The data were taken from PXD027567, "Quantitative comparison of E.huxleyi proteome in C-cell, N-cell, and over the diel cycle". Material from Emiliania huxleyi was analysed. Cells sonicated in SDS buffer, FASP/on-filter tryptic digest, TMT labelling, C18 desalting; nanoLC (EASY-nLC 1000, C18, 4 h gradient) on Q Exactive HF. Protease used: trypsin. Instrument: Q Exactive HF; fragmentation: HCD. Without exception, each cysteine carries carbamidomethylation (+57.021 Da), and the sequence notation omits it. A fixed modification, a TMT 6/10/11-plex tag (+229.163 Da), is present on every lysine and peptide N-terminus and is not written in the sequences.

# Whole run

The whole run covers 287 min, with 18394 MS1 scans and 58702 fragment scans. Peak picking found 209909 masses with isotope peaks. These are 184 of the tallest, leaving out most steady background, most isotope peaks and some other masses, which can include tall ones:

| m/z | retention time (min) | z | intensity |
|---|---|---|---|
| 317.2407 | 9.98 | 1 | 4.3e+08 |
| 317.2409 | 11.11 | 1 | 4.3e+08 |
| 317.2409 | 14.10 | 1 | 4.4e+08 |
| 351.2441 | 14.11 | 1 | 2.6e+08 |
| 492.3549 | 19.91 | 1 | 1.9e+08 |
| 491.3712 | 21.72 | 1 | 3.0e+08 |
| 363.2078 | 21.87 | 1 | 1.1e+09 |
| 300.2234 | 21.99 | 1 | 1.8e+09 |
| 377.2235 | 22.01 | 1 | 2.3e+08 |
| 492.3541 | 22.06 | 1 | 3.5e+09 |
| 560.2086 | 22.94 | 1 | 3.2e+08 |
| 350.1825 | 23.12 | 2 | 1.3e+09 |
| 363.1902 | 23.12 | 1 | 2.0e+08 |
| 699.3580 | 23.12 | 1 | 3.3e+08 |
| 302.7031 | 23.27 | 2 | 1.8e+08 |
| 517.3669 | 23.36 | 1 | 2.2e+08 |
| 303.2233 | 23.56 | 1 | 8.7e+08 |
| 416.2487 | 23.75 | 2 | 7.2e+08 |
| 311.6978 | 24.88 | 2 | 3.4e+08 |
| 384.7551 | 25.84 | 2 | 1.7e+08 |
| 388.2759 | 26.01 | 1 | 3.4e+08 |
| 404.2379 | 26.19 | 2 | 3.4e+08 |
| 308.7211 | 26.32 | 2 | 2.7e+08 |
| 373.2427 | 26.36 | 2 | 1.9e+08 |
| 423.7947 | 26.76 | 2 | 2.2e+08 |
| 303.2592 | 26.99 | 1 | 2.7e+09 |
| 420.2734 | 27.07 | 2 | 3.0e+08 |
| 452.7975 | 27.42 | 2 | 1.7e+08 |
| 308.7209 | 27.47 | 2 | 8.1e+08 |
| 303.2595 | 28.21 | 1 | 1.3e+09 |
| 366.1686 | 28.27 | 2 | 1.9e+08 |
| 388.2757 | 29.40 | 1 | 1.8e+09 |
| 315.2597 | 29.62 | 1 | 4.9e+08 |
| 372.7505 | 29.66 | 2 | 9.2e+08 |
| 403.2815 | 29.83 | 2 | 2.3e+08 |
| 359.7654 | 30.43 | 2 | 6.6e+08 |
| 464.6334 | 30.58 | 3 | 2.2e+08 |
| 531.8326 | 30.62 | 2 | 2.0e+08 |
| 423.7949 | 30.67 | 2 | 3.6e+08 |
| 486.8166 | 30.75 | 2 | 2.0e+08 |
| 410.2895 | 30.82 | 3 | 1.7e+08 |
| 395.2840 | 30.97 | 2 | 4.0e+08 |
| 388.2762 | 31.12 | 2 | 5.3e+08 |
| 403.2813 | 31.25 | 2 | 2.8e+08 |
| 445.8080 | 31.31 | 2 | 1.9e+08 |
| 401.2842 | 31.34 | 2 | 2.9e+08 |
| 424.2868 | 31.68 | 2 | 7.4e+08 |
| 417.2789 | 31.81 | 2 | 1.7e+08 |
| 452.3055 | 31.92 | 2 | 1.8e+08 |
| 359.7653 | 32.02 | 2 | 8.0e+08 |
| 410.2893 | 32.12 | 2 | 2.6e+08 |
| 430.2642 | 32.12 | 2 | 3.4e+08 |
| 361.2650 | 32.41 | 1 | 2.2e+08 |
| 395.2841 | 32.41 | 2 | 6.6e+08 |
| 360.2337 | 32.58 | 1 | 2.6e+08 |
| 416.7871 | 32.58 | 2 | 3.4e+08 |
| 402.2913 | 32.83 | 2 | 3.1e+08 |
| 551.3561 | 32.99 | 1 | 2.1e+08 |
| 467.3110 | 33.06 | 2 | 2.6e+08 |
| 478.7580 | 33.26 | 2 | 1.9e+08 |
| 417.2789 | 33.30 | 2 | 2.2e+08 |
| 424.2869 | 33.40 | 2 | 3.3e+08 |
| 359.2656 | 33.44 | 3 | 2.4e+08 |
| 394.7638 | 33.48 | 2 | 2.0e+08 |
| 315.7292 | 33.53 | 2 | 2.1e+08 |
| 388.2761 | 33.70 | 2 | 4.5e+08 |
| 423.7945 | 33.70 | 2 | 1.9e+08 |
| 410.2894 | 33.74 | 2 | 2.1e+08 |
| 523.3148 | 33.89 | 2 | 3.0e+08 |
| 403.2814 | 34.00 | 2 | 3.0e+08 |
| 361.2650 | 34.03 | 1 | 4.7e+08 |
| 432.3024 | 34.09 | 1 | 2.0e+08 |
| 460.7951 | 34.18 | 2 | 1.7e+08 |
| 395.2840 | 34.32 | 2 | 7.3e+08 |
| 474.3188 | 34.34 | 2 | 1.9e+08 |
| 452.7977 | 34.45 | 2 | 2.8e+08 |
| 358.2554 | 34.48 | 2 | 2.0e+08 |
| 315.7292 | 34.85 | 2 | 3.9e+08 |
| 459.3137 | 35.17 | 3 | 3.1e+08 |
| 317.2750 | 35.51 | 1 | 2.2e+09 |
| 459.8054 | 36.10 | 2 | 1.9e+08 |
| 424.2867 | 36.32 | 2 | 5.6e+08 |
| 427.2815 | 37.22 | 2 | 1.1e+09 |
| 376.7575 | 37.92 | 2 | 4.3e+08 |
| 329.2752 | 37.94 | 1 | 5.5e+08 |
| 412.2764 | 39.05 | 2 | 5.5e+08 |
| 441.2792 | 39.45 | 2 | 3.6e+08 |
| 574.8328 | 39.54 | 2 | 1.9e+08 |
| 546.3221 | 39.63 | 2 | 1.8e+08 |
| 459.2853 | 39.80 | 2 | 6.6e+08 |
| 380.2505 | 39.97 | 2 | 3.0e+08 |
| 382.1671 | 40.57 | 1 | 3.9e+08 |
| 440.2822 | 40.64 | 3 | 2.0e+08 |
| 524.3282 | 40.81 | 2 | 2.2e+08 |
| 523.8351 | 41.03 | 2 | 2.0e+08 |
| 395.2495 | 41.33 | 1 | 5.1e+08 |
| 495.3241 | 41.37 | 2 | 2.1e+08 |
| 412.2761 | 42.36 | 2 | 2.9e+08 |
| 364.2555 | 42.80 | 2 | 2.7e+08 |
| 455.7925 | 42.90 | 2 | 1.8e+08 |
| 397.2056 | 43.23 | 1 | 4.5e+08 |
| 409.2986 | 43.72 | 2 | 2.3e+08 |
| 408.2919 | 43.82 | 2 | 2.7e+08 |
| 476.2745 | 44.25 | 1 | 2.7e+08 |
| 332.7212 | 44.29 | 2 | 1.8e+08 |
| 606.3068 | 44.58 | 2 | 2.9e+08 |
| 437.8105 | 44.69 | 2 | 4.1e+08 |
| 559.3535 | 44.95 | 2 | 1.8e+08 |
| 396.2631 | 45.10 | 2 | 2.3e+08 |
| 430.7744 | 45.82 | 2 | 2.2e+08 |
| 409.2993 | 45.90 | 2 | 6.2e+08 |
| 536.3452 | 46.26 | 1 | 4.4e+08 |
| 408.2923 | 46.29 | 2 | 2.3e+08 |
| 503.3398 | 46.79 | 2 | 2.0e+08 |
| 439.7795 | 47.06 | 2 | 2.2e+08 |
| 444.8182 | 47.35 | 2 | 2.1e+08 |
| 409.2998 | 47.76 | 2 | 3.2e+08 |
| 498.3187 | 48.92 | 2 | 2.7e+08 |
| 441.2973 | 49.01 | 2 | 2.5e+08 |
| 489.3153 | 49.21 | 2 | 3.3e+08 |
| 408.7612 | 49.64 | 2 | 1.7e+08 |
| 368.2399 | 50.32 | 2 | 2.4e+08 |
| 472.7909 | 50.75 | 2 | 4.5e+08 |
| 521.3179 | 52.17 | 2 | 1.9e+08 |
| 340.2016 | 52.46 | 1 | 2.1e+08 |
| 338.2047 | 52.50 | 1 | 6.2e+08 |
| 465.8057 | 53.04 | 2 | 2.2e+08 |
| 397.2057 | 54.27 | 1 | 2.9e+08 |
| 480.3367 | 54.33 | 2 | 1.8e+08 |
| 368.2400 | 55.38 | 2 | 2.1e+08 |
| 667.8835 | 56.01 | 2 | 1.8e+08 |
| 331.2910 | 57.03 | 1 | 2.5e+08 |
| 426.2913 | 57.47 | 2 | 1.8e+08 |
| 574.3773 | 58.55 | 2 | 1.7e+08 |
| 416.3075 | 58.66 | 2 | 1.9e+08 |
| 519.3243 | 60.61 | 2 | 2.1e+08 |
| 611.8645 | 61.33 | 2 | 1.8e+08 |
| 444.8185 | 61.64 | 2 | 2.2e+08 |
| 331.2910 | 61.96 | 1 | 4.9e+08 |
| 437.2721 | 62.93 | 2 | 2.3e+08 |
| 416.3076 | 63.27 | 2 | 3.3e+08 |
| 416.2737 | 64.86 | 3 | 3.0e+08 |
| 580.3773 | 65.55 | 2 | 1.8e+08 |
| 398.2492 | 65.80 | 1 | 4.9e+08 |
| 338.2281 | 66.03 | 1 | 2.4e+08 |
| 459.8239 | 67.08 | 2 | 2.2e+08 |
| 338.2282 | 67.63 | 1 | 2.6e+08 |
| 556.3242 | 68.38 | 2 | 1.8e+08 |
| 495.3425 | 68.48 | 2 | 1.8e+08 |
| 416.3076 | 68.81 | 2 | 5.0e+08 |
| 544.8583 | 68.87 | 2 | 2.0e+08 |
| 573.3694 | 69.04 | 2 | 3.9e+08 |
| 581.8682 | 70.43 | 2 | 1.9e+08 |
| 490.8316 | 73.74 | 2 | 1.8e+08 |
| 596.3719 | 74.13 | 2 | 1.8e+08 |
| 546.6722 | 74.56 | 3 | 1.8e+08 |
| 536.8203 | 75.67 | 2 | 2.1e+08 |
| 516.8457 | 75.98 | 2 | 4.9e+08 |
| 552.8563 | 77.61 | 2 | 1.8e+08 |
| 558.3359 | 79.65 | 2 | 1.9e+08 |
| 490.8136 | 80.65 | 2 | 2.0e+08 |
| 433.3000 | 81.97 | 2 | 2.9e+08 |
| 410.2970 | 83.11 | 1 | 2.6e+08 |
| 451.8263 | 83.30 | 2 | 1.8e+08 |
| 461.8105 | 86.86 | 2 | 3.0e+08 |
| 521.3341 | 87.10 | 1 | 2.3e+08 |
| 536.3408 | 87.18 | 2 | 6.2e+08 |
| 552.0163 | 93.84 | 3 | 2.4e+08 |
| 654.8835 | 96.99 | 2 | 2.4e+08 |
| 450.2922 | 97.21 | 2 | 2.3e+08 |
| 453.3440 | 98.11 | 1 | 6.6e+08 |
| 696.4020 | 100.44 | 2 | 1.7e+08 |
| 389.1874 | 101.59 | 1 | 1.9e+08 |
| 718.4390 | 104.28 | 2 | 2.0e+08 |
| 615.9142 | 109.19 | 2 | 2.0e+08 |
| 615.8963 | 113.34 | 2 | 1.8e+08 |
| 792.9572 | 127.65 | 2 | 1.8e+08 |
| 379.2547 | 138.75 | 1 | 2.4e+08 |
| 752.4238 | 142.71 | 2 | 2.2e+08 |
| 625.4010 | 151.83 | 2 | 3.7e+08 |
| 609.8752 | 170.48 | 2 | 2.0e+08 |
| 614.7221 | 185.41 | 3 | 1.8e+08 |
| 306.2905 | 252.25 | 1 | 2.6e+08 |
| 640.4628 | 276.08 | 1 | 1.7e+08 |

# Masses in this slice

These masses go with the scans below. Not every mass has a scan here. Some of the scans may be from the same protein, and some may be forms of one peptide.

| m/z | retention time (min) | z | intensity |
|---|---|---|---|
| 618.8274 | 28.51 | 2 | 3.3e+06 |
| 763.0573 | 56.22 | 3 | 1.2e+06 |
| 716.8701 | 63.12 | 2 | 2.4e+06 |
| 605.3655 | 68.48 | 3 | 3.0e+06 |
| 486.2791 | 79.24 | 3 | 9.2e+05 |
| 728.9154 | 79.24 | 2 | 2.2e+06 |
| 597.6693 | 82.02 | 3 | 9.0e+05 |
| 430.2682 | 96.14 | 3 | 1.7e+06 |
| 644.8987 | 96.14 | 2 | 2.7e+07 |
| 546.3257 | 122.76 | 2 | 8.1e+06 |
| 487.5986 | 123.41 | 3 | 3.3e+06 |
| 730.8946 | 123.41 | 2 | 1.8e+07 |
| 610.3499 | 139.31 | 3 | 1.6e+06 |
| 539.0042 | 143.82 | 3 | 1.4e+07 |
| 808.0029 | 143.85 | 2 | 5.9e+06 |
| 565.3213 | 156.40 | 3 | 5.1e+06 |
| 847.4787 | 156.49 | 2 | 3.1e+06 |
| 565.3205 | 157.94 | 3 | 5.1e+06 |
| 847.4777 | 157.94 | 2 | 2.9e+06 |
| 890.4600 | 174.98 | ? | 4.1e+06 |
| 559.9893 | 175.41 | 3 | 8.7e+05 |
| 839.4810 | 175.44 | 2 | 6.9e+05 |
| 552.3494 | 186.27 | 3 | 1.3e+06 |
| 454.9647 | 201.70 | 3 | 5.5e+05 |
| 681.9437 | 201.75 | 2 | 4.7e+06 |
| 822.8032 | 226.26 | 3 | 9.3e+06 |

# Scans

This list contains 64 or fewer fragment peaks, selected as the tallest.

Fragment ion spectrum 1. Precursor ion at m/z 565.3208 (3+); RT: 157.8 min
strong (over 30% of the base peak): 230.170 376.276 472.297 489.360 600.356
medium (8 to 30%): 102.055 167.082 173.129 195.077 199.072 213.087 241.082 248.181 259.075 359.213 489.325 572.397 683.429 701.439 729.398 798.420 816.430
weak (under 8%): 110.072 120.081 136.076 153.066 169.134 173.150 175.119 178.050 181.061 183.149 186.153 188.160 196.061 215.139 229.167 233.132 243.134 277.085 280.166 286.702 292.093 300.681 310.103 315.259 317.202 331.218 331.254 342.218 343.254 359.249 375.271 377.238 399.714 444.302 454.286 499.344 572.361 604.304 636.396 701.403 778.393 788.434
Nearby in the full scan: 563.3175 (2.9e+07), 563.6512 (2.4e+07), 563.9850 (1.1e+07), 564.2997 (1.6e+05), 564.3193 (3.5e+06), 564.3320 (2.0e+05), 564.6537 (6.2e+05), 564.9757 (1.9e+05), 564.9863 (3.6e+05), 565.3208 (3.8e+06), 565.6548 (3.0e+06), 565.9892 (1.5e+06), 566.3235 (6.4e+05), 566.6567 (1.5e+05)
Peak annotations: 376.276 -> y1 +K, 489.360 -> y2 +L, 636.396 -> y3 +M(ox), 359.213 -> b1 +E, 472.297 -> b2 +L, 600.356 -> b3 +Q, 729.398 -> b4 +E, 816.430 -> b5 +S, 359.249 -> y1-NH3, 572.397 -> y3-CH4SO, 701.439 -> y4-CH4SO, 454.286 -> b2-H2O, 798.420 -> b5-H2O, 331.218 -> a1, 444.302 -> a2, 572.361 -> a3, 701.403 -> a4, 788.434 -> a5, 215.139 -> int. IE-CO, 243.134 -> int. IE, 259.075 -> int. EM(ox)-H2O, 277.085 -> int. EM(ox), 102.055 -> imm(E), 230.170 -> whole tag
First choice: ELQESIEM(ox)LK
P(correct): 0.99
Protein: Uncharacterized protein (EMIHUDRAFT_237243, R1EYP9)

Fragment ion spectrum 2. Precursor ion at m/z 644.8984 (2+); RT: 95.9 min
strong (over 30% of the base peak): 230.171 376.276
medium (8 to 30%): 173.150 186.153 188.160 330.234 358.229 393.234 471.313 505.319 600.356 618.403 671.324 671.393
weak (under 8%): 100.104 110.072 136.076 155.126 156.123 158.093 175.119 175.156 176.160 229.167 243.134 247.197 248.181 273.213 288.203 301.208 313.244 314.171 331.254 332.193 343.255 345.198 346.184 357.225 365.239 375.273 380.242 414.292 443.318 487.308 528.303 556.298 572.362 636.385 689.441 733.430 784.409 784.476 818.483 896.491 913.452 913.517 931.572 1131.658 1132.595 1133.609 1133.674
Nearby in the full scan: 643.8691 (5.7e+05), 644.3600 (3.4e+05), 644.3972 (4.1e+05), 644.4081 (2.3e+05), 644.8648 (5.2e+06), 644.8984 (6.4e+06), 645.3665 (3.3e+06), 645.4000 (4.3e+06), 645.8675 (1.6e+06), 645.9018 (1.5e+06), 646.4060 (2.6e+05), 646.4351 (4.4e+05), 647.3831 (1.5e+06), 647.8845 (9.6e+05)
Peak annotations: 376.276 -> y1 +K, 505.319 -> y2 +E, 618.403 -> y3 +L, 689.441 -> y4 +A, 818.483 -> y5 +E, 931.572 -> y6 +L, 358.229 -> b1 +Q, 471.313 -> b2 +L, 600.356 -> b3 +E, 671.393 -> b4 +A, 784.476 -> b5 +L, 913.517 -> b6 +E, 487.308 -> y2-H2O, 896.491 -> b6-NH3, 330.234 -> a1, 443.318 -> a2, 572.362 -> a3, 636.385 -> prec-NH3++, 314.171 -> int. LEA, 230.171 -> whole tag
First choice: QLEALEK
P(correct): 0.99
Protein: Uncharacterized protein (EMIHUDRAFT_237243, R1EYP9)

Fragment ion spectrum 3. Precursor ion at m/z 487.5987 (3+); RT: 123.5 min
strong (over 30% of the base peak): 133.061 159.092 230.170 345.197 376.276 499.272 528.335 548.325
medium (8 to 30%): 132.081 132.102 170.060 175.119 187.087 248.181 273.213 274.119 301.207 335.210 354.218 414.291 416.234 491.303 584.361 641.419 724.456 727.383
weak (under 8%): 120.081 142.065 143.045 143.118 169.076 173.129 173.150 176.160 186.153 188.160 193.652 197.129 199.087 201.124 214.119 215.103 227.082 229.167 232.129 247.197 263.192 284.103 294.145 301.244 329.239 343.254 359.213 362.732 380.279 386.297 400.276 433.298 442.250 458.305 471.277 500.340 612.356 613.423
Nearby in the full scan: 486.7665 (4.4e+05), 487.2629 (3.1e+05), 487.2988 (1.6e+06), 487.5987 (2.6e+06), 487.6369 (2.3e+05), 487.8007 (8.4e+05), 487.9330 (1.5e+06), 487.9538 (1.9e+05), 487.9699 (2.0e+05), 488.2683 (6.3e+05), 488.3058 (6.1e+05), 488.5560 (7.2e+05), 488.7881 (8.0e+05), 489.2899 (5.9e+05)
Peak annotations: 376.276 -> y1 +K, 491.303 -> y2 +D, 548.325 -> y3 +G, 345.197 -> b1 +D, 442.250 -> b2 +P, 499.272 -> b3 +G, 612.356 -> b4 +I, 727.383 -> b5 +D, 471.277 -> a3, 584.361 -> a4, 159.092 -> imm(W), 230.170 -> whole tag
First choice: DPGIDWGDK
P(correct): 0.99
Protein: Uncharacterized protein (EMIHUDRAFT_237243, R1EYP9)

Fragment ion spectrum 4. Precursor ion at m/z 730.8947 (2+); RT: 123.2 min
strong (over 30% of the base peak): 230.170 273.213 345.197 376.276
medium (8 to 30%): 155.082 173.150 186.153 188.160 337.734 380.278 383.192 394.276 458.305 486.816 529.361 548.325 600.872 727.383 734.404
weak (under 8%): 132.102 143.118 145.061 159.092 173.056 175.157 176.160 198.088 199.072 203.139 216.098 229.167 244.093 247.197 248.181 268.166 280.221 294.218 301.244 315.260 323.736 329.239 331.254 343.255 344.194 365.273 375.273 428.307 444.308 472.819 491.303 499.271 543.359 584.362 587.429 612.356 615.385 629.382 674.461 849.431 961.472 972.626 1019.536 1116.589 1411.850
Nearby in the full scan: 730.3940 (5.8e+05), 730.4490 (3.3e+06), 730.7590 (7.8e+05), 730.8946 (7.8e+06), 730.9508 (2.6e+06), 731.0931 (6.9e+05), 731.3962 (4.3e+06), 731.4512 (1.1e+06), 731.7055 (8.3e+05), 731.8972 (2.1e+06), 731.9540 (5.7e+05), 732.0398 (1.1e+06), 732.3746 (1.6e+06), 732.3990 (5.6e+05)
The same neutral mass as scan 3, in a different charge state and at about the same time. Recurring here: scan 3's b1, b3, b4, b5, y1, y2 and y3.
Peak annotations: 376.276 -> y1 +K, 491.303 -> y2 +D, 548.325 -> y3 +G, 734.404 -> y4 +W, 849.431 -> y5 +D, 1019.536 -> y7 +GI, 1116.589 -> y8 +P, 345.197 -> b1 +D, 499.271 -> b3 +PG, 612.356 -> b4 +I, 727.383 -> b5 +D, 584.362 -> a4, 268.166 -> int. PGI, 383.192 -> int. PGID, 159.092 -> imm(W), 230.170 -> whole tag
First choice: DPGIDWGDK
P(correct): 0.99
Protein: Uncharacterized protein (EMIHUDRAFT_237243, R1EYP9)

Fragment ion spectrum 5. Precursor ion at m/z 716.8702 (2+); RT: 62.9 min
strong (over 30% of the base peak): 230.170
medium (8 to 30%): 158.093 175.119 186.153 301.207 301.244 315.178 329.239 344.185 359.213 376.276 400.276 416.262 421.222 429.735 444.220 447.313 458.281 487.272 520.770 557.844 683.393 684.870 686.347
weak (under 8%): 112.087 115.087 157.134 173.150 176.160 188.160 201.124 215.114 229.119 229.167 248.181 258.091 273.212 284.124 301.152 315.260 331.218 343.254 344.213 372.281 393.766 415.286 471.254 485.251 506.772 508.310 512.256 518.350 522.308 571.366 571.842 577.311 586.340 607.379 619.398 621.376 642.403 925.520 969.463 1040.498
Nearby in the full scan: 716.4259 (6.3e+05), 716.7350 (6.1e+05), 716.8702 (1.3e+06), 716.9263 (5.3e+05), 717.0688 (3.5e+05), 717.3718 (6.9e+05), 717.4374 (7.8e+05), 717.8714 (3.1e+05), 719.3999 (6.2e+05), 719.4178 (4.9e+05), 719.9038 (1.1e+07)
Peak annotations: 175.119 -> y1 +R, 329.239 -> b1 +V, 400.276 -> b2 +A, 683.393 -> b5 +PAD, 925.520 -> b7 +IE, 158.093 -> y1-NH3, 315.178 -> y3-CH4SO, 444.220 -> y4-CH4SO, 686.347 -> y6-CH4SO, 969.463 -> y9-CH4SO, 1040.498 -> y10-CH4SO, 301.244 -> a1, 372.281 -> a2, 684.870 -> prec-CH4SO++, 112.087 -> imm(R-NH3), 230.170 -> whole tag
First choice: VAPADIEEGM(ox)R
P(correct): 0.99
Protein: 26S proteasome regulatory subunit 7-like OB domain-containing protein (EMIHUDRAFT_456187, R1FF26)

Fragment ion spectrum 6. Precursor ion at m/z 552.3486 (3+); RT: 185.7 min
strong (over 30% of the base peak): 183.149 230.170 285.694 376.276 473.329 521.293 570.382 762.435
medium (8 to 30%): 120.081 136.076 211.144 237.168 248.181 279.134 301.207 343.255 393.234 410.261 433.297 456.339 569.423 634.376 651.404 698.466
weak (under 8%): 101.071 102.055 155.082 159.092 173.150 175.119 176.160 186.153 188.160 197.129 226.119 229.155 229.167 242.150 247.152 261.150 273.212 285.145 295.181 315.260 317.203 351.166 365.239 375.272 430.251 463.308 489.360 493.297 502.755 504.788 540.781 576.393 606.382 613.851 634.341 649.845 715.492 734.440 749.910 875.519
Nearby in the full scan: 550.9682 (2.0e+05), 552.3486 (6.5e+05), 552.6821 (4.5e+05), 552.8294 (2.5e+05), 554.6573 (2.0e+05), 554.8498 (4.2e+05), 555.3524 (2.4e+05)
Peak annotations: 376.276 -> y1 +K, 473.329 -> y2 +P, 237.168 -> y2++, 570.382 -> y3 +P, 285.694 -> y3++, 393.234 -> b1 +Y, 521.293 -> b2 +Q, 634.376 -> b3 +I, 762.435 -> b4 +Q, 875.519 -> b5 +I, 365.239 -> a1, 493.297 -> a2, 606.382 -> a3, 734.440 -> a4, 183.149 -> int. IP-CO, 211.144 -> int. IP, 242.150 -> int. QI, 101.071 -> imm(Q), 136.076 -> imm(Y), 230.170 -> whole tag
First choice: YQIQIPLPPK
P(correct): 0.99
Protein: 26S proteasome regulatory subunit 7-like OB domain-containing protein (EMIHUDRAFT_456187, R1FF26)

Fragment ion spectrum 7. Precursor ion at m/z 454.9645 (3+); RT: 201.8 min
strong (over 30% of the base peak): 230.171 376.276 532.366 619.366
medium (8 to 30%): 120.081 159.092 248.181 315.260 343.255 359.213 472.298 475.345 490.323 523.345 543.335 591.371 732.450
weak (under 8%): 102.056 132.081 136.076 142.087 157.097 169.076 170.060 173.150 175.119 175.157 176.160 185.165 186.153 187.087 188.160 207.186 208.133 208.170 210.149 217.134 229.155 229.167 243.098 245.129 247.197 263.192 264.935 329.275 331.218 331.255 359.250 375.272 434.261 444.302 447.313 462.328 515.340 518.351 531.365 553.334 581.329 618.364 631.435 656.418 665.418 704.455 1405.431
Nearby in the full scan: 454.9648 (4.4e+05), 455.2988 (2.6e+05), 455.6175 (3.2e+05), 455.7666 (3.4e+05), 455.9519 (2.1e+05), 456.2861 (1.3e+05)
Peak annotations: 376.276 -> y1 +K, 475.345 -> y2 +V, 532.366 -> y3 +G, 631.435 -> y4 +V, 343.255 -> b1 +I, 490.323 -> b2 +F, 619.366 -> b3 +E, 732.450 -> b4 +L, 359.250 -> y1-NH3, 515.340 -> y3-NH3, 315.260 -> a1, 462.328 -> a2, 591.371 -> a3, 704.455 -> a4, 157.097 -> int. VG, 102.056 -> imm(E), 120.081 -> imm(F), 230.171 -> whole tag
First choice: IFELVGVK
P(correct): 0.99
Protein: 26S proteasome regulatory subunit 7-like OB domain-containing protein (EMIHUDRAFT_456187, R1FF26)

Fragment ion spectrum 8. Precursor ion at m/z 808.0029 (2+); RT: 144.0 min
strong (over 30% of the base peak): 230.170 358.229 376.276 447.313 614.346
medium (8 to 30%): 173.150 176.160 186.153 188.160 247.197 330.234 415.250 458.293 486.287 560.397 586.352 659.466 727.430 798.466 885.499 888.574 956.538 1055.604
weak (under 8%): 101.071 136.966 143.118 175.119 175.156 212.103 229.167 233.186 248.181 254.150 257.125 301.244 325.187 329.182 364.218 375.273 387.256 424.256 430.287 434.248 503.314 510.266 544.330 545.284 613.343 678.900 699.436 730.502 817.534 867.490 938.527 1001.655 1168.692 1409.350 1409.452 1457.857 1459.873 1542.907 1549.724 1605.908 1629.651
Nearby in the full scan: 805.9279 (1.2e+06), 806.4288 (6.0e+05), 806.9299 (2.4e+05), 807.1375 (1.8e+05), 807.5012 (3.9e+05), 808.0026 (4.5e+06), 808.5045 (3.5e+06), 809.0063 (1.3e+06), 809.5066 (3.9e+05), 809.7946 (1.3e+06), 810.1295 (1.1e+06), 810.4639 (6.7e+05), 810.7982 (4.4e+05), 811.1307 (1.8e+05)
Peak annotations: 376.276 -> y1 +K, 447.313 -> y2 +A, 560.397 -> y3 +L, 659.466 -> y4 +V, 730.502 -> y5 +A, 817.534 -> y6 +S, 888.574 -> y7 +A, 1001.655 -> y8 +L, 358.229 -> b1 +Q, 415.250 -> b2 +G, 486.287 -> b3 +A, 614.346 -> b4 +Q, 727.430 -> b5 +L, 798.466 -> b6 +A, 885.499 -> b7 +S, 956.538 -> b8 +A, 1055.604 -> b9 +V, 1168.692 -> b10 +L, 430.287 -> y2-NH3, 867.490 -> b7-H2O, 938.527 -> b8-H2O, 330.234 -> a1, 387.256 -> a2, 458.293 -> a3, 586.352 -> a4, 699.436 -> a5, 257.125 -> int. GAQ, 329.182 -> int. ASAV, 101.071 -> imm(Q), 230.170 -> whole tag
First choice: QGAQLASAVLAK
P(correct): 0.99
Protein: Uncharacterized protein (EMIHUDRAFT_237243, R1EYP9)

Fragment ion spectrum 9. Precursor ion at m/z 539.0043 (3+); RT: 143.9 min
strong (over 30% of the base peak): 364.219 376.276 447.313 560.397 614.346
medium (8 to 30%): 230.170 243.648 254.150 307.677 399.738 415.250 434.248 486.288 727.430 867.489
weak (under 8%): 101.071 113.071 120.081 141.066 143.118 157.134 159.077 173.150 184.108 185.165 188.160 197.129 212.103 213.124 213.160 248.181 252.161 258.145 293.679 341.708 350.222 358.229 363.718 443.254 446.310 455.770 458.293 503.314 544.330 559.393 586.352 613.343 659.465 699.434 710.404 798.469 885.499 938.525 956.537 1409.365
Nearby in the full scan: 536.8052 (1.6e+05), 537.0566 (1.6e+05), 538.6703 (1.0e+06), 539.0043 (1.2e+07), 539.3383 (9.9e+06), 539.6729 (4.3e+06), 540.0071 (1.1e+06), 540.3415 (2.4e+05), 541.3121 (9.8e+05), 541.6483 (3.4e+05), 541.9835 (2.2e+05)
The same neutral mass as scan 8, at another charge and at about the same time. The peaks in common include that scan's b5, b6, b7, b8, y1, y2, y3 and y4.
Peak annotations: 376.276 -> y1 +K, 447.313 -> y2 +A, 560.397 -> y3 +L, 659.465 -> y4 +V, 358.229 -> b1 +Q, 415.250 -> b2 +G, 486.288 -> b3 +A, 614.346 -> b4 +Q, 727.430 -> b5 +L, 798.469 -> b6 +A, 885.499 -> b7 +S, 956.537 -> b8 +A, 710.404 -> b5-NH3, 867.489 -> b7-H2O, 938.525 -> b8-H2O, 458.293 -> a3, 586.352 -> a4, 699.434 -> a5, 141.066 -> int. AS-H2O, 159.077 -> int. AS, 185.165 -> int. VL-CO, 213.160 -> int. VL, 258.145 -> int. SAV, 101.071 -> imm(Q), 230.170 -> whole tag
First choice: QGAQLASAVLAK
P(correct): 0.99
Protein: Uncharacterized protein (EMIHUDRAFT_237243, R1EYP9)

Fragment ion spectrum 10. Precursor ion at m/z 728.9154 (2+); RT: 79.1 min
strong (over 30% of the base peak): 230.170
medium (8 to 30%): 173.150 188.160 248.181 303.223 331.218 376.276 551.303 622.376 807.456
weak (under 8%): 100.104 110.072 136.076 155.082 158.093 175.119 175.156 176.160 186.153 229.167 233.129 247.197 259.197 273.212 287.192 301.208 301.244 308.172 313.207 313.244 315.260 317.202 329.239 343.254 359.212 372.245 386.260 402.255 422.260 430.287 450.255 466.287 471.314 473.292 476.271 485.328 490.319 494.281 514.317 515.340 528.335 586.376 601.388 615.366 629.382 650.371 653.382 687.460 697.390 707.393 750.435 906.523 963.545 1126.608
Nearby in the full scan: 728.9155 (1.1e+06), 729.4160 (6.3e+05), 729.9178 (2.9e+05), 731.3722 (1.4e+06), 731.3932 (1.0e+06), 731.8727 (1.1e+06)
Peak annotations: 376.276 -> y1 +K, 490.319 -> y2 +N, 653.382 -> y3 +Y, 750.435 -> y4 +P, 807.456 -> y5 +G, 906.523 -> y6 +V, 963.545 -> y7 +G, 1126.608 -> y8 +Y, 331.218 -> b1 +T, 494.281 -> b2 +Y, 551.303 -> b3 +G, 650.371 -> b4 +V, 707.393 -> b5 +G, 473.292 -> y2-NH3, 476.271 -> b2-H2O, 303.223 -> a1, 466.287 -> a2, 622.376 -> a4, 136.076 -> imm(Y), 230.170 -> whole tag
First choice: TYGVGPYNK
P(correct): 0.99
Protein: 26S proteasome regulatory subunit 7-like OB domain-containing protein (EMIHUDRAFT_456187, R1FF26)

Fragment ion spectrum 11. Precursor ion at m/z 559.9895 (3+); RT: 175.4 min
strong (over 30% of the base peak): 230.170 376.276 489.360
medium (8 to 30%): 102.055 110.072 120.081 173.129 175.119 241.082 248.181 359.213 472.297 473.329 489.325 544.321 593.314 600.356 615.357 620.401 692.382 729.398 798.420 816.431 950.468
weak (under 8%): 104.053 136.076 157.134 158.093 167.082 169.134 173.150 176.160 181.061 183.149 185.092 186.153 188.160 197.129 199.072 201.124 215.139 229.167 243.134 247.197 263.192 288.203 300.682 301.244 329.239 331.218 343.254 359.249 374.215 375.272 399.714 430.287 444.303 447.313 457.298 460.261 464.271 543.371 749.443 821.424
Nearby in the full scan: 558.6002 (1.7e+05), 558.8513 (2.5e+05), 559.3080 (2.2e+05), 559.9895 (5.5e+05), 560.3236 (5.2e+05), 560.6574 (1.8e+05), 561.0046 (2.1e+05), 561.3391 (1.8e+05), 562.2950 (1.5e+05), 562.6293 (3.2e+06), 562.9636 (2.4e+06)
Against scan 1, this peptide measures about 15.99 Da lighter. Shared peaks include that scan's b1, b2, b3, b4, b5, y1 and y2. Shifted by that mass: that scan's y3 to 620.401.
Peak annotations: 376.276 -> y1 +K, 489.360 -> y2 +L, 620.401 -> y3 +M, 749.443 -> y4 +E, 359.213 -> b1 +E, 472.297 -> b2 +L, 600.356 -> b3 +Q, 729.398 -> b4 +E, 816.431 -> b5 +S, 359.249 -> y1-NH3, 798.420 -> b5-H2O, 331.218 -> a1, 444.303 -> a2, 102.055 -> imm(E), 104.053 -> imm(M), 230.170 -> whole tag
First choice: ELQESIEMLK
P(correct): 0.99
Protein: Uncharacterized protein (EMIHUDRAFT_237243, R1EYP9)

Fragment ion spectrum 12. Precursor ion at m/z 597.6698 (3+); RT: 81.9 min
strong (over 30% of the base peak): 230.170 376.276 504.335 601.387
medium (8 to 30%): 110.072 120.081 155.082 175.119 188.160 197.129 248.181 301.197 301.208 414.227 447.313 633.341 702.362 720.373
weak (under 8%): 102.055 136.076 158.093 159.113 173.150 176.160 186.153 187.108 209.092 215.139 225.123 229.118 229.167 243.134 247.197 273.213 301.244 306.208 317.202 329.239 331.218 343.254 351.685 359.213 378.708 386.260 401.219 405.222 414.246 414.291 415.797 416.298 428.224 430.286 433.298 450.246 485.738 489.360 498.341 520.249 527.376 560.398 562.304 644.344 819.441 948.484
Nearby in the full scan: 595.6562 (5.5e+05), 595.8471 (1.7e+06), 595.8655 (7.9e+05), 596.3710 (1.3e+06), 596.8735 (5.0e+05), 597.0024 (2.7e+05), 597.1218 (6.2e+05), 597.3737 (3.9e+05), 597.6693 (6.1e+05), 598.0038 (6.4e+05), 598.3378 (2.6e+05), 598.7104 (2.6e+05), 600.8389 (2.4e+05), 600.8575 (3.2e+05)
Peak annotations: 376.276 -> y1 +K, 447.313 -> y2 +A, 504.335 -> y3 +G, 601.387 -> y4 +P, 301.197 -> y4++, 317.202 -> b1 +S, 562.304 -> b4 +STG, 633.341 -> b5 +A, 720.373 -> b6 +S, 819.441 -> b7 +V, 948.484 -> b8 +E, 430.286 -> y2-NH3, 702.362 -> b6-H2O, 102.055 -> imm(E), 230.170 -> whole tag
First choice: SSTGASVELEPGAK
P(correct): 0.99
Protein: Adaptor protein complex 4 subunit mu (AP4M, A0A0M4J7L9)

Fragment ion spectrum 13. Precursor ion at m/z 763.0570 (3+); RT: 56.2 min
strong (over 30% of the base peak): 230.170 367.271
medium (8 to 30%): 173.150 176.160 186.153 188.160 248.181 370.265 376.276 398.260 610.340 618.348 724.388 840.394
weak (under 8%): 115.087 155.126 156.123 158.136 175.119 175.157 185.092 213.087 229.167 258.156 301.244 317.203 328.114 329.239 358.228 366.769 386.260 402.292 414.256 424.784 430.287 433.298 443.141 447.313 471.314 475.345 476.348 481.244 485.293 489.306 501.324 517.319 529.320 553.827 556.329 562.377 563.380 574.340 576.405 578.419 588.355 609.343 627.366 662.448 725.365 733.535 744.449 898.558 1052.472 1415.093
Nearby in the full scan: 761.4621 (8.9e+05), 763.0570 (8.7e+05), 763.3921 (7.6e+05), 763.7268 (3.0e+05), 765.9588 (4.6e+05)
Peak annotations: 376.276 -> y1 +K, 733.535 -> y2 +K, 367.271 -> y2++, 424.784 -> y3++ +D, 489.306 -> y4++ +E, 553.827 -> y5++ +E, 618.348 -> y6++ +E, 724.388 -> y8++ +PD, 398.260 -> b2 +PA, 610.340 -> b4 +PD, 725.365 -> b5 +D, 840.394 -> b6 +D, 1052.472 -> b8 +PD, 609.343 -> y6-H2O++, 370.265 -> a2, 328.114 -> int. PDD, 443.141 -> int. PDDD, 230.170 -> whole tag
First choice: PAPDDDPDEEEDKK
P(correct): 0.99
Protein: 26S proteasome regulatory subunit 7-like OB domain-containing protein (EMIHUDRAFT_456187, R1FF26)

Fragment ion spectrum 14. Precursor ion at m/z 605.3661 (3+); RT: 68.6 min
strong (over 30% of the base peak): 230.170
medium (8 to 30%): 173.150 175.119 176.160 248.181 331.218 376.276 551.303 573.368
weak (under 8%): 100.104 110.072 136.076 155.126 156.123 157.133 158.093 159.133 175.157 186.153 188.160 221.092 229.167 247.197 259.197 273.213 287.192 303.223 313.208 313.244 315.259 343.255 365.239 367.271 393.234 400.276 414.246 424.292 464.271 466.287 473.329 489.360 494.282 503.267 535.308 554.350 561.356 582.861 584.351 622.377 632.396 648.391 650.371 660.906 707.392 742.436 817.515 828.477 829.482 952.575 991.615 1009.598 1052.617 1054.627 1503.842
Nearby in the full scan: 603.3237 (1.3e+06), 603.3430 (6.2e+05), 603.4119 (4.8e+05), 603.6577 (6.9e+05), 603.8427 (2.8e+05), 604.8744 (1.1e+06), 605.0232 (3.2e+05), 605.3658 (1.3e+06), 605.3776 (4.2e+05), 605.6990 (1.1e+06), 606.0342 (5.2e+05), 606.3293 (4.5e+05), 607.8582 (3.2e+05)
Against scan 10, this peptide measures about 357.26 Da heavier. The peaks in common include that scan's b1, b2, b3, b4, b5 and y1.
Peak annotations: 376.276 -> y1 +K, 367.271 -> y2++ +K, 424.292 -> y3++ +N, 554.350 -> y5++ +PY, 582.861 -> y6++ +G, 632.396 -> y7++ +V, 660.906 -> y8++ +G, 742.436 -> y9++ +Y, 331.218 -> b1 +T, 494.282 -> b2 +Y, 551.303 -> b3 +G, 650.371 -> b4 +V, 707.392 -> b5 +G, 303.223 -> a1, 466.287 -> a2, 622.377 -> a4, 136.076 -> imm(Y), 230.170 -> whole tag
First choice: TYGVGPYNKK
P(correct): 0.99
Protein: 26S proteasome regulatory subunit 7-like OB domain-containing protein (EMIHUDRAFT_456187, R1FF26)

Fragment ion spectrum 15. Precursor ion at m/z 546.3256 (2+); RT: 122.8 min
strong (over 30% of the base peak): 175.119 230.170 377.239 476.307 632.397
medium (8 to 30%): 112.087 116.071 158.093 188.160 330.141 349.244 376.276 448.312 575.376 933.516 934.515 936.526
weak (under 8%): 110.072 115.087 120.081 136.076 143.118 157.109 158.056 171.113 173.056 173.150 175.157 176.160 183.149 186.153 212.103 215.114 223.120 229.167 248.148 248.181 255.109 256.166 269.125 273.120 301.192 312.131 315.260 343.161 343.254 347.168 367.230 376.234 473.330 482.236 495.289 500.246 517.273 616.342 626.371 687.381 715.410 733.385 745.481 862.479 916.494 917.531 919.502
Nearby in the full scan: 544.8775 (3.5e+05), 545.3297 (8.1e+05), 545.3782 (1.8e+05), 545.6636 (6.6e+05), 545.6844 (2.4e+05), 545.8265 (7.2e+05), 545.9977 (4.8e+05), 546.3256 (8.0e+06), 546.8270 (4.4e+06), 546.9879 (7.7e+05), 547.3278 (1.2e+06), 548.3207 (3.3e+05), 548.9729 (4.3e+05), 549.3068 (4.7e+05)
Peak annotations: 175.119 -> y1 +R, 347.168 -> y3 +GD, 517.273 -> y5 +GL, 616.342 -> y6 +V, 715.410 -> y7 +V, 377.239 -> b1 +F, 476.307 -> b2 +V, 575.376 -> b3 +V, 632.397 -> b4 +G, 745.481 -> b5 +L, 917.531 -> b7 +GD, 157.109 -> y1-H2O, 158.093 -> y1-NH3, 273.120 -> y2-NH3, 330.141 -> y3-NH3, 500.246 -> y5-NH3, 349.244 -> a1, 448.312 -> a2, 143.118 -> int. GL-CO, 171.113 -> int. GL, 173.056 -> int. GD, 256.166 -> int. VVG, 343.161 -> int. GLGD, 112.087 -> imm(R-NH3), 120.081 -> imm(F), 230.170 -> whole tag
First choice: FVVGLGDR
P(correct): 0.99
Protein: 26S proteasome regulatory subunit 7-like OB domain-containing protein (EMIHUDRAFT_456187, R1FF26)

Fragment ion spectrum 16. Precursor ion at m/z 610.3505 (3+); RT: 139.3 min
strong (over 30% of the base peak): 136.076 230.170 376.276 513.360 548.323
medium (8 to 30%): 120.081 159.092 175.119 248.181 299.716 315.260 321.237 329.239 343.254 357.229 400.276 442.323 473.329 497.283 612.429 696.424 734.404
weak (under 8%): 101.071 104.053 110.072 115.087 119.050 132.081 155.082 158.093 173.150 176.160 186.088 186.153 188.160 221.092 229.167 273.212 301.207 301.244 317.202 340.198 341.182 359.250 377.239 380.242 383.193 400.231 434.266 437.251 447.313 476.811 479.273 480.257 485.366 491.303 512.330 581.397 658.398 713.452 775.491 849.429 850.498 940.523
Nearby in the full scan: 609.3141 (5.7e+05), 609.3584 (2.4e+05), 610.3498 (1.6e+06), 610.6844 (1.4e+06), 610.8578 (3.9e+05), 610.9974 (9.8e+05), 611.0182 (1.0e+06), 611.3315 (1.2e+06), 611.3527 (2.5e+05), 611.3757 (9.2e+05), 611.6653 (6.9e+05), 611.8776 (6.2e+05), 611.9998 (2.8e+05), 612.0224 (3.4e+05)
Compared with scan 4, the neutral mass is about 368.25 Da heavier. Shared peaks include that scan's y1, y2, y3, y4 and y5. Moved by the same mass: that scan's b1 to 713.452 (b4 here).
Peak annotations: 376.276 -> y1 +K, 491.303 -> y2 +D, 548.323 -> y3 +G, 734.404 -> y4 +W, 849.429 -> y5 +D, 343.254 -> b1 +I, 442.323 -> b2 +V, 299.716 -> b3++ +R, 713.452 -> b4 +D, 357.229 -> b4++, 434.266 -> b6++ +PG, 359.250 -> y1-NH3, 581.397 -> b3-NH3, 696.424 -> b4-NH3, 850.498 -> b6-NH3, 315.260 -> a1, 383.193 -> int. DPGI, 159.092 -> imm(W), 230.170 -> whole tag
First choice: IVRDPGIDWGDK
P(correct): 0.99
Protein: Uncharacterized protein (EMIHUDRAFT_237243, R1EYP9)
Probably co-isolated: VALVYGQMNEPPGAR, 3+, precursor 611.00. Ions: 175.119 -> y1, 400.231 -> y4, 400.276 -> b2, 497.283 -> y5, 513.360 -> b3, 612.429 -> b4, 775.491 -> b5

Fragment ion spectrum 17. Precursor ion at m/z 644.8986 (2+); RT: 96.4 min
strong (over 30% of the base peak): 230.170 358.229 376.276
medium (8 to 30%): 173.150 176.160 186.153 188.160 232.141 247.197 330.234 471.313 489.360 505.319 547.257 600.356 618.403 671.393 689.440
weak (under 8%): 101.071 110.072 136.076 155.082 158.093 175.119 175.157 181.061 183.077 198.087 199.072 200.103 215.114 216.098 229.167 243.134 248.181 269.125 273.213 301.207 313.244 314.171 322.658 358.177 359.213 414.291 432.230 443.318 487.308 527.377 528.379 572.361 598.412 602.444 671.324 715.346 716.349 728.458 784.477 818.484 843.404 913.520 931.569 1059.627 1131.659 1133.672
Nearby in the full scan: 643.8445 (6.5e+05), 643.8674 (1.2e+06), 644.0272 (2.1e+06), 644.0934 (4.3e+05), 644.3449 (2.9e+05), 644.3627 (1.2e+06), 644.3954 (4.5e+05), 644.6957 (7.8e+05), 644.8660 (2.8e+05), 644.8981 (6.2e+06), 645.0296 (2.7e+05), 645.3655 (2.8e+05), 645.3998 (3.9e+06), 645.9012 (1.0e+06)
The same precursor as scan 2. Recurring here: scan 2's b5, b6, y1, y2, y3, y4, y5 and y6.
Peak annotations: 376.276 -> y1 +K, 505.319 -> y2 +E, 618.403 -> y3 +L, 689.440 -> y4 +A, 818.484 -> y5 +E, 931.569 -> y6 +L, 358.229 -> b1 +Q, 471.313 -> b2 +L, 600.356 -> b3 +E, 671.393 -> b4 +A, 784.477 -> b5 +L, 913.520 -> b6 +E, 487.308 -> y2-H2O, 330.234 -> a1, 443.318 -> a2, 572.361 -> a3, 243.134 -> int. LE, 314.171 -> int. LEA, 101.071 -> imm(Q), 230.170 -> whole tag
First choice: QLEALEK
P(correct): 0.99
Protein: Uncharacterized protein (EMIHUDRAFT_237243, R1EYP9)

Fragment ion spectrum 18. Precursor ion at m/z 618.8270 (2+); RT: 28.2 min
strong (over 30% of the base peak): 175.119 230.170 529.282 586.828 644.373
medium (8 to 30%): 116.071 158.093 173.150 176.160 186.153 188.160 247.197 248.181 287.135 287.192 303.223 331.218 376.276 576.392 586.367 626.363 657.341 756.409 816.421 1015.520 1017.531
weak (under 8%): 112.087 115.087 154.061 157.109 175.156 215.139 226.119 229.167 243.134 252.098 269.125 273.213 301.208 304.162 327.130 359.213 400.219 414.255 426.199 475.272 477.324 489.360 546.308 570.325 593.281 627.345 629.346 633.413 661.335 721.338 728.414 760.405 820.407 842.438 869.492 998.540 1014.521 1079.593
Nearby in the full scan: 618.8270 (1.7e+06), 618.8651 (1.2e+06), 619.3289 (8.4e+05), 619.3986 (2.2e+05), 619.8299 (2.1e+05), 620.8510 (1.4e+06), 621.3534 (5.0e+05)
Peak annotations: 175.119 -> y1 +R, 304.162 -> y2 +E, 644.373 -> y5 +QVI, 331.218 -> b1 +T, 593.281 -> b3 +M(ox)D, 721.338 -> b4 +Q, 820.407 -> b5 +V, 157.109 -> y1-H2O, 158.093 -> y1-NH3, 287.135 -> y2-NH3, 400.219 -> y3-NH3, 626.363 -> y5-H2O, 627.345 -> y5-NH3, 842.438 -> y7-CH4SO, 414.255 -> b2-CH4SO, 529.282 -> b3-CH4SO, 657.341 -> b4-CH4SO, 756.409 -> b5-CH4SO, 869.492 -> b6-CH4SO, 998.540 -> b7-CH4SO, 303.223 -> a1, 586.828 -> prec-CH4SO++, 112.087 -> imm(R-NH3), 230.170 -> whole tag
First choice: TM(ox)DQVIER
P(correct): 0.99
Protein: Uncharacterized protein (EMIHUDRAFT_237243, R1EYP9)

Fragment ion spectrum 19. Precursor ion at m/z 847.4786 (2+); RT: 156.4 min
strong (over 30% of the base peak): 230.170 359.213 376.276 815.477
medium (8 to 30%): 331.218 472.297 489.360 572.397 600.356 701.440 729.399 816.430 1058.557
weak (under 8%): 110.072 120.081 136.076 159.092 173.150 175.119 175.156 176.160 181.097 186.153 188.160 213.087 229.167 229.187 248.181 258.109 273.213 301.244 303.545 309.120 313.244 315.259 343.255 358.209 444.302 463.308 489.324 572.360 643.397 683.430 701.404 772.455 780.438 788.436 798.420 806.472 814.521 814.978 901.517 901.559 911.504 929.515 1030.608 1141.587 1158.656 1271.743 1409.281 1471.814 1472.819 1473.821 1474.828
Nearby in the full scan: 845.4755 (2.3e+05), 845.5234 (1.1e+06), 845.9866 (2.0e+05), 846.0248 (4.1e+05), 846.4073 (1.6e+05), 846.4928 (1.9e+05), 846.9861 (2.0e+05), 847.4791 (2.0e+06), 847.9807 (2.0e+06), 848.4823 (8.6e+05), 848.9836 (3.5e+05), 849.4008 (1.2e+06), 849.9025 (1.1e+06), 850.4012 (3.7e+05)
The same neutral mass as scan 1, at another charge. The peaks in common include that scan's b1, b2, b3, b4, b5, y1 and y2.
Peak annotations: 376.276 -> y1 +K, 489.360 -> y2 +L, 359.213 -> b1 +E, 472.297 -> b2 +L, 600.356 -> b3 +Q, 729.399 -> b4 +E, 816.430 -> b5 +S, 929.515 -> b6 +I, 1058.557 -> b7 +E, 572.397 -> y3-CH4SO, 701.440 -> y4-CH4SO, 814.521 -> y5-CH4SO, 901.559 -> y6-CH4SO, 1158.656 -> y8-CH4SO, 1271.743 -> y9-CH4SO, 798.420 -> b5-H2O, 911.504 -> b6-H2O, 1141.587 -> b8-CH4SO, 331.218 -> a1, 444.302 -> a2, 572.360 -> a3, 701.404 -> a4, 788.436 -> a5, 901.517 -> a6, 815.477 -> prec-CH4SO++, 258.109 -> int. QE, 230.170 -> whole tag
First choice: ELQESIEM(ox)LK
P(correct): 0.99
Protein: Uncharacterized protein (EMIHUDRAFT_237243, R1EYP9)

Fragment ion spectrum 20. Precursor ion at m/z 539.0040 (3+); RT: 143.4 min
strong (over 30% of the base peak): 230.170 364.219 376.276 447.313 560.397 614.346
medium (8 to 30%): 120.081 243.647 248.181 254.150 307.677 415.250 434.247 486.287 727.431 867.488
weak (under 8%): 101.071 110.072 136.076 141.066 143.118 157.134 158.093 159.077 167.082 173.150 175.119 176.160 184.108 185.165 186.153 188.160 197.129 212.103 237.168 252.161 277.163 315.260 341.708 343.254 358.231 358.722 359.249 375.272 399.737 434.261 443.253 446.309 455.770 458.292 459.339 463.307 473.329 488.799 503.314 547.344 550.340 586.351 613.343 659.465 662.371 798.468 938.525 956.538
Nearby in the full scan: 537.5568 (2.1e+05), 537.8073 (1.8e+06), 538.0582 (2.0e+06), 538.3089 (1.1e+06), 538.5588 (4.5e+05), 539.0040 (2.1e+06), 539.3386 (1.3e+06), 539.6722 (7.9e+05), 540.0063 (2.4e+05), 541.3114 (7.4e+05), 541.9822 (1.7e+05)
The same precursor as scan 9. The peaks in common include scan 9's b4, b5, b6, b8, y1, y2, y3 and y4.
Peak annotations: 376.276 -> y1 +K, 447.313 -> y2 +A, 560.397 -> y3 +L, 659.465 -> y4 +V, 358.231 -> b1 +Q, 415.250 -> b2 +G, 486.287 -> b3 +A, 614.346 -> b4 +Q, 727.431 -> b5 +L, 798.468 -> b6 +A, 956.538 -> b8 +SA, 359.249 -> y1-NH3, 867.488 -> b7-H2O, 938.525 -> b8-H2O, 458.292 -> a3, 586.351 -> a4, 141.066 -> int. AS-H2O, 159.077 -> int. AS, 101.071 -> imm(Q), 230.170 -> whole tag
First choice: QGAQLASAVLAK
P(correct): 0.99
Protein: Uncharacterized protein (EMIHUDRAFT_237243, R1EYP9)

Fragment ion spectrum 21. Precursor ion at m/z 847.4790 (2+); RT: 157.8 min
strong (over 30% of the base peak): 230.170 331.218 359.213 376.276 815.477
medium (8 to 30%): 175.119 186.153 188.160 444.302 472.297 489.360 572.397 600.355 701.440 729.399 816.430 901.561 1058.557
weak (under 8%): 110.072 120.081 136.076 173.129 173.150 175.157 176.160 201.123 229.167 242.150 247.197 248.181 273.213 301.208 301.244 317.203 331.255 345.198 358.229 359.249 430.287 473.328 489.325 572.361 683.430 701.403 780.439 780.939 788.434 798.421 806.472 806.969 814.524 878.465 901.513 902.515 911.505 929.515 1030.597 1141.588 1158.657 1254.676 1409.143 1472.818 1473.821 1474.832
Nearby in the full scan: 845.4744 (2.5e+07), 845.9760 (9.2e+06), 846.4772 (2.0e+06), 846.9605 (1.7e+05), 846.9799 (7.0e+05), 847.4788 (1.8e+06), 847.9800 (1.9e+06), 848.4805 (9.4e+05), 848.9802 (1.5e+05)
Same precursor as scan 19. Shared peaks include scan 19's b2, b3, b4, b5, b6, b7, y1 and y2.
Peak annotations: 376.276 -> y1 +K, 489.360 -> y2 +L, 359.213 -> b1 +E, 472.297 -> b2 +L, 600.355 -> b3 +Q, 729.399 -> b4 +E, 816.430 -> b5 +S, 929.515 -> b6 +I, 1058.557 -> b7 +E, 359.249 -> y1-NH3, 572.397 -> y3-CH4SO, 701.440 -> y4-CH4SO, 814.524 -> y5-CH4SO, 901.561 -> y6-CH4SO, 1030.597 -> y7-CH4SO, 1158.657 -> y8-CH4SO, 798.421 -> b5-H2O, 911.505 -> b6-H2O, 1141.588 -> b8-CH4SO, 1254.676 -> b9-CH4SO, 331.218 -> a1, 444.302 -> a2, 572.361 -> a3, 701.403 -> a4, 788.434 -> a5, 901.513 -> a6, 815.477 -> prec-CH4SO++, 173.129 -> int. SI-CO, 201.123 -> int. SI, 242.150 -> int. LQ, 230.170 -> whole tag
First choice: ELQESIEM(ox)LK
P(correct): 0.99
Protein: Uncharacterized protein (EMIHUDRAFT_237243, R1EYP9)

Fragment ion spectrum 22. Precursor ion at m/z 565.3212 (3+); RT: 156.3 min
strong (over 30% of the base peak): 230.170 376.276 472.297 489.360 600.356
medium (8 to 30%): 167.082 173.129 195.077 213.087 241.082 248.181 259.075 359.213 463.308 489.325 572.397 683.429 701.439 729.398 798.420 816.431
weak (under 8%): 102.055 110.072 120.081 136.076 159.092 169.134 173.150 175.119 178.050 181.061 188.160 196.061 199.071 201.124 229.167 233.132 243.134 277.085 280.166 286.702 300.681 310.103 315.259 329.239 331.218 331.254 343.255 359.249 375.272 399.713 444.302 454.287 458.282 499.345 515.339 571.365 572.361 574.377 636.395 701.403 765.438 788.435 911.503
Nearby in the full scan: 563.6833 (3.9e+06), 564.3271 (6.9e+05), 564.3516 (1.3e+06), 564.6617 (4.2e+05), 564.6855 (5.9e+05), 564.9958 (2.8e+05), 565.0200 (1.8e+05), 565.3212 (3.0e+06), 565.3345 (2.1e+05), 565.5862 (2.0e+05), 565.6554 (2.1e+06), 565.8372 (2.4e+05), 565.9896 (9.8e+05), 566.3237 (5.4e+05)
Same neutral mass as scan 19, in a different charge state and at about the same time. Recurring here: scan 19's b1, b2, b3, b4, b5, y1 and y2.
Peak annotations: 376.276 -> y1 +K, 489.360 -> y2 +L, 636.395 -> y3 +M(ox), 765.438 -> y4 +E, 359.213 -> b1 +E, 472.297 -> b2 +L, 600.356 -> b3 +Q, 729.398 -> b4 +E, 816.431 -> b5 +S, 359.249 -> y1-NH3, 572.397 -> y3-CH4SO, 701.439 -> y4-CH4SO, 454.287 -> b2-H2O, 798.420 -> b5-H2O, 911.503 -> b6-H2O, 331.218 -> a1, 444.302 -> a2, 572.361 -> a3, 701.403 -> a4, 788.435 -> a5, 173.129 -> int. SI-CO, 201.124 -> int. SI, 243.134 -> int. IE, 259.075 -> int. EM(ox)-H2O, 277.085 -> int. EM(ox), 102.055 -> imm(E), 230.170 -> whole tag
First choice: ELQESIEM(ox)LK
P(correct): 0.99
Protein: Uncharacterized protein (EMIHUDRAFT_237243, R1EYP9)

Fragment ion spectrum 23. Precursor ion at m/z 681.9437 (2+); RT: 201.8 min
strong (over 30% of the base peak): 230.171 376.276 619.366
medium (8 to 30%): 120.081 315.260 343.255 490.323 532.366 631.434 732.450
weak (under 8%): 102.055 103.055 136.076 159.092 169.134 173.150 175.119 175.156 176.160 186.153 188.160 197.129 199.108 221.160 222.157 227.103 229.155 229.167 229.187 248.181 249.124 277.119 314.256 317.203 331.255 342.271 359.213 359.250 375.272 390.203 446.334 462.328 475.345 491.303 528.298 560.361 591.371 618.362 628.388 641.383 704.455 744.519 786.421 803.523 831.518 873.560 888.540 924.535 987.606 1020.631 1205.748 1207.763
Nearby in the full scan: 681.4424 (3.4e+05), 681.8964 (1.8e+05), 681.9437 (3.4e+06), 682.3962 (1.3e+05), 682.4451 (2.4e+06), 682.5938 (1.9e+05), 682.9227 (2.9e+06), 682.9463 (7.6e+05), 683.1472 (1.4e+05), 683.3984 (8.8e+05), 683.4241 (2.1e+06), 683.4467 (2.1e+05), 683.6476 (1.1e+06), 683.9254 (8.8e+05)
Same neutral mass as scan 7, in a different charge state and at about the same time. Shared peaks include that scan's b1, b2, b3, b4, y1, y2, y3 and y4.
Peak annotations: 376.276 -> y1 +K, 475.345 -> y2 +V, 532.366 -> y3 +G, 631.434 -> y4 +V, 744.519 -> y5 +L, 873.560 -> y6 +E, 1020.631 -> y7 +F, 343.255 -> b1 +I, 490.323 -> b2 +F, 619.366 -> b3 +E, 732.450 -> b4 +L, 831.518 -> b5 +V, 888.540 -> b6 +G, 987.606 -> b7 +V, 359.250 -> y1-NH3, 315.260 -> a1, 462.328 -> a2, 591.371 -> a3, 704.455 -> a4, 803.523 -> a5, 249.124 -> int. FE-CO, 277.119 -> int. FE, 390.203 -> int. FEL, 102.055 -> imm(E), 120.081 -> imm(F), 230.171 -> whole tag
First choice: IFELVGVK
P(correct): 0.99
Protein: 26S proteasome regulatory subunit 7-like OB domain-containing protein (EMIHUDRAFT_456187, R1FF26)

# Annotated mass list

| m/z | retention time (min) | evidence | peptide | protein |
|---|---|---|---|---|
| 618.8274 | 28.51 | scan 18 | TM(ox)DQVIER | Uncharacterized protein (R1EYP9) |
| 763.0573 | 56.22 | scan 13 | PAPDDDPDEEEDKK | 26S proteasome regulatory subunit 7-like OB domain-containing protein (R1FF26) |
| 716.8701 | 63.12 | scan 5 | VAPADIEEGM(ox)R | 26S proteasome regulatory subunit 7-like OB domain-containing protein (R1FF26) |
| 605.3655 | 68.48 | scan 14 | TYGVGPYNKK | 26S proteasome regulatory subunit 7-like OB domain-containing protein (R1FF26) |
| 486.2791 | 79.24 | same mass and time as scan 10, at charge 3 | TYGVGPYNK | 26S proteasome regulatory subunit 7-like OB domain-containing protein (R1FF26) |
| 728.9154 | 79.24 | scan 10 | TYGVGPYNK | 26S proteasome regulatory subunit 7-like OB domain-containing protein (R1FF26) |
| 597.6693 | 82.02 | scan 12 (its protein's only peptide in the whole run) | SSTGASVELEPGAK | AP4M (rests on one peptide) |
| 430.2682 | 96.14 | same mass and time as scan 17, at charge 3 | QLEALEK | Uncharacterized protein (R1EYP9) |
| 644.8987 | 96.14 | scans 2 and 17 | QLEALEK | Uncharacterized protein (R1EYP9) |
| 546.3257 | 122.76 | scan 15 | FVVGLGDR | 26S proteasome regulatory subunit 7-like OB domain-containing protein (R1FF26) |
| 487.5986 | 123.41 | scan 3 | DPGIDWGDK | Uncharacterized protein (R1EYP9) |
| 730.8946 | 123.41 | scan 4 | DPGIDWGDK | Uncharacterized protein (R1EYP9) |
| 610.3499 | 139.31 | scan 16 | IVRDPGIDWGDK | Uncharacterized protein (R1EYP9) |
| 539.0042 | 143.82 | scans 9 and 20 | QGAQLASAVLAK | Uncharacterized protein (R1EYP9) |
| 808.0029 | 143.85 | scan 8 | QGAQLASAVLAK | Uncharacterized protein (R1EYP9) |
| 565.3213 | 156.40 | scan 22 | ELQESIEM(ox)LK | Uncharacterized protein (R1EYP9) |
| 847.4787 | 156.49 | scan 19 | ELQESIEM(ox)LK | Uncharacterized protein (R1EYP9) |
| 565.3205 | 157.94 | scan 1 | ELQESIEM(ox)LK | Uncharacterized protein (R1EYP9) |
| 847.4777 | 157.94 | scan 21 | ELQESIEM(ox)LK | Uncharacterized protein (R1EYP9) |
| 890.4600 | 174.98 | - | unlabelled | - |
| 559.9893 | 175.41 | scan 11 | ELQESIEMLK | Uncharacterized protein (R1EYP9) |
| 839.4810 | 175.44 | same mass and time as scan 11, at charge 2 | ELQESIEMLK | Uncharacterized protein (R1EYP9) |
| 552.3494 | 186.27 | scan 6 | YQIQIPLPPK | 26S proteasome regulatory subunit 7-like OB domain-containing protein (R1FF26) |
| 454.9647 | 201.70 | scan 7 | IFELVGVK | 26S proteasome regulatory subunit 7-like OB domain-containing protein (R1FF26) |
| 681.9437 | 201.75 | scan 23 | IFELVGVK | 26S proteasome regulatory subunit 7-like OB domain-containing protein (R1FF26) |
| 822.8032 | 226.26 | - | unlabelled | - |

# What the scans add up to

- Scans 1, 2, 3, 4, 8, 9, 11, 16, 17, 18, 19, 20, 21 and 22: 6 peptides of Uncharacterized protein (EMIHUDRAFT_237243, R1EYP9). These scans cover residues 36-57, 60-67 and 74-92 of its 140 residues.
- Scans 5, 6, 7, 10, 13, 14, 15 and 23: 7 peptides of 26S proteasome regulatory subunit 7-like OB domain-containing protein (EMIHUDRAFT_456187, R1FF26). These scans cover residues 37-50, 65-74, 89-96, 118-136 and 144-153 of its 172 residues.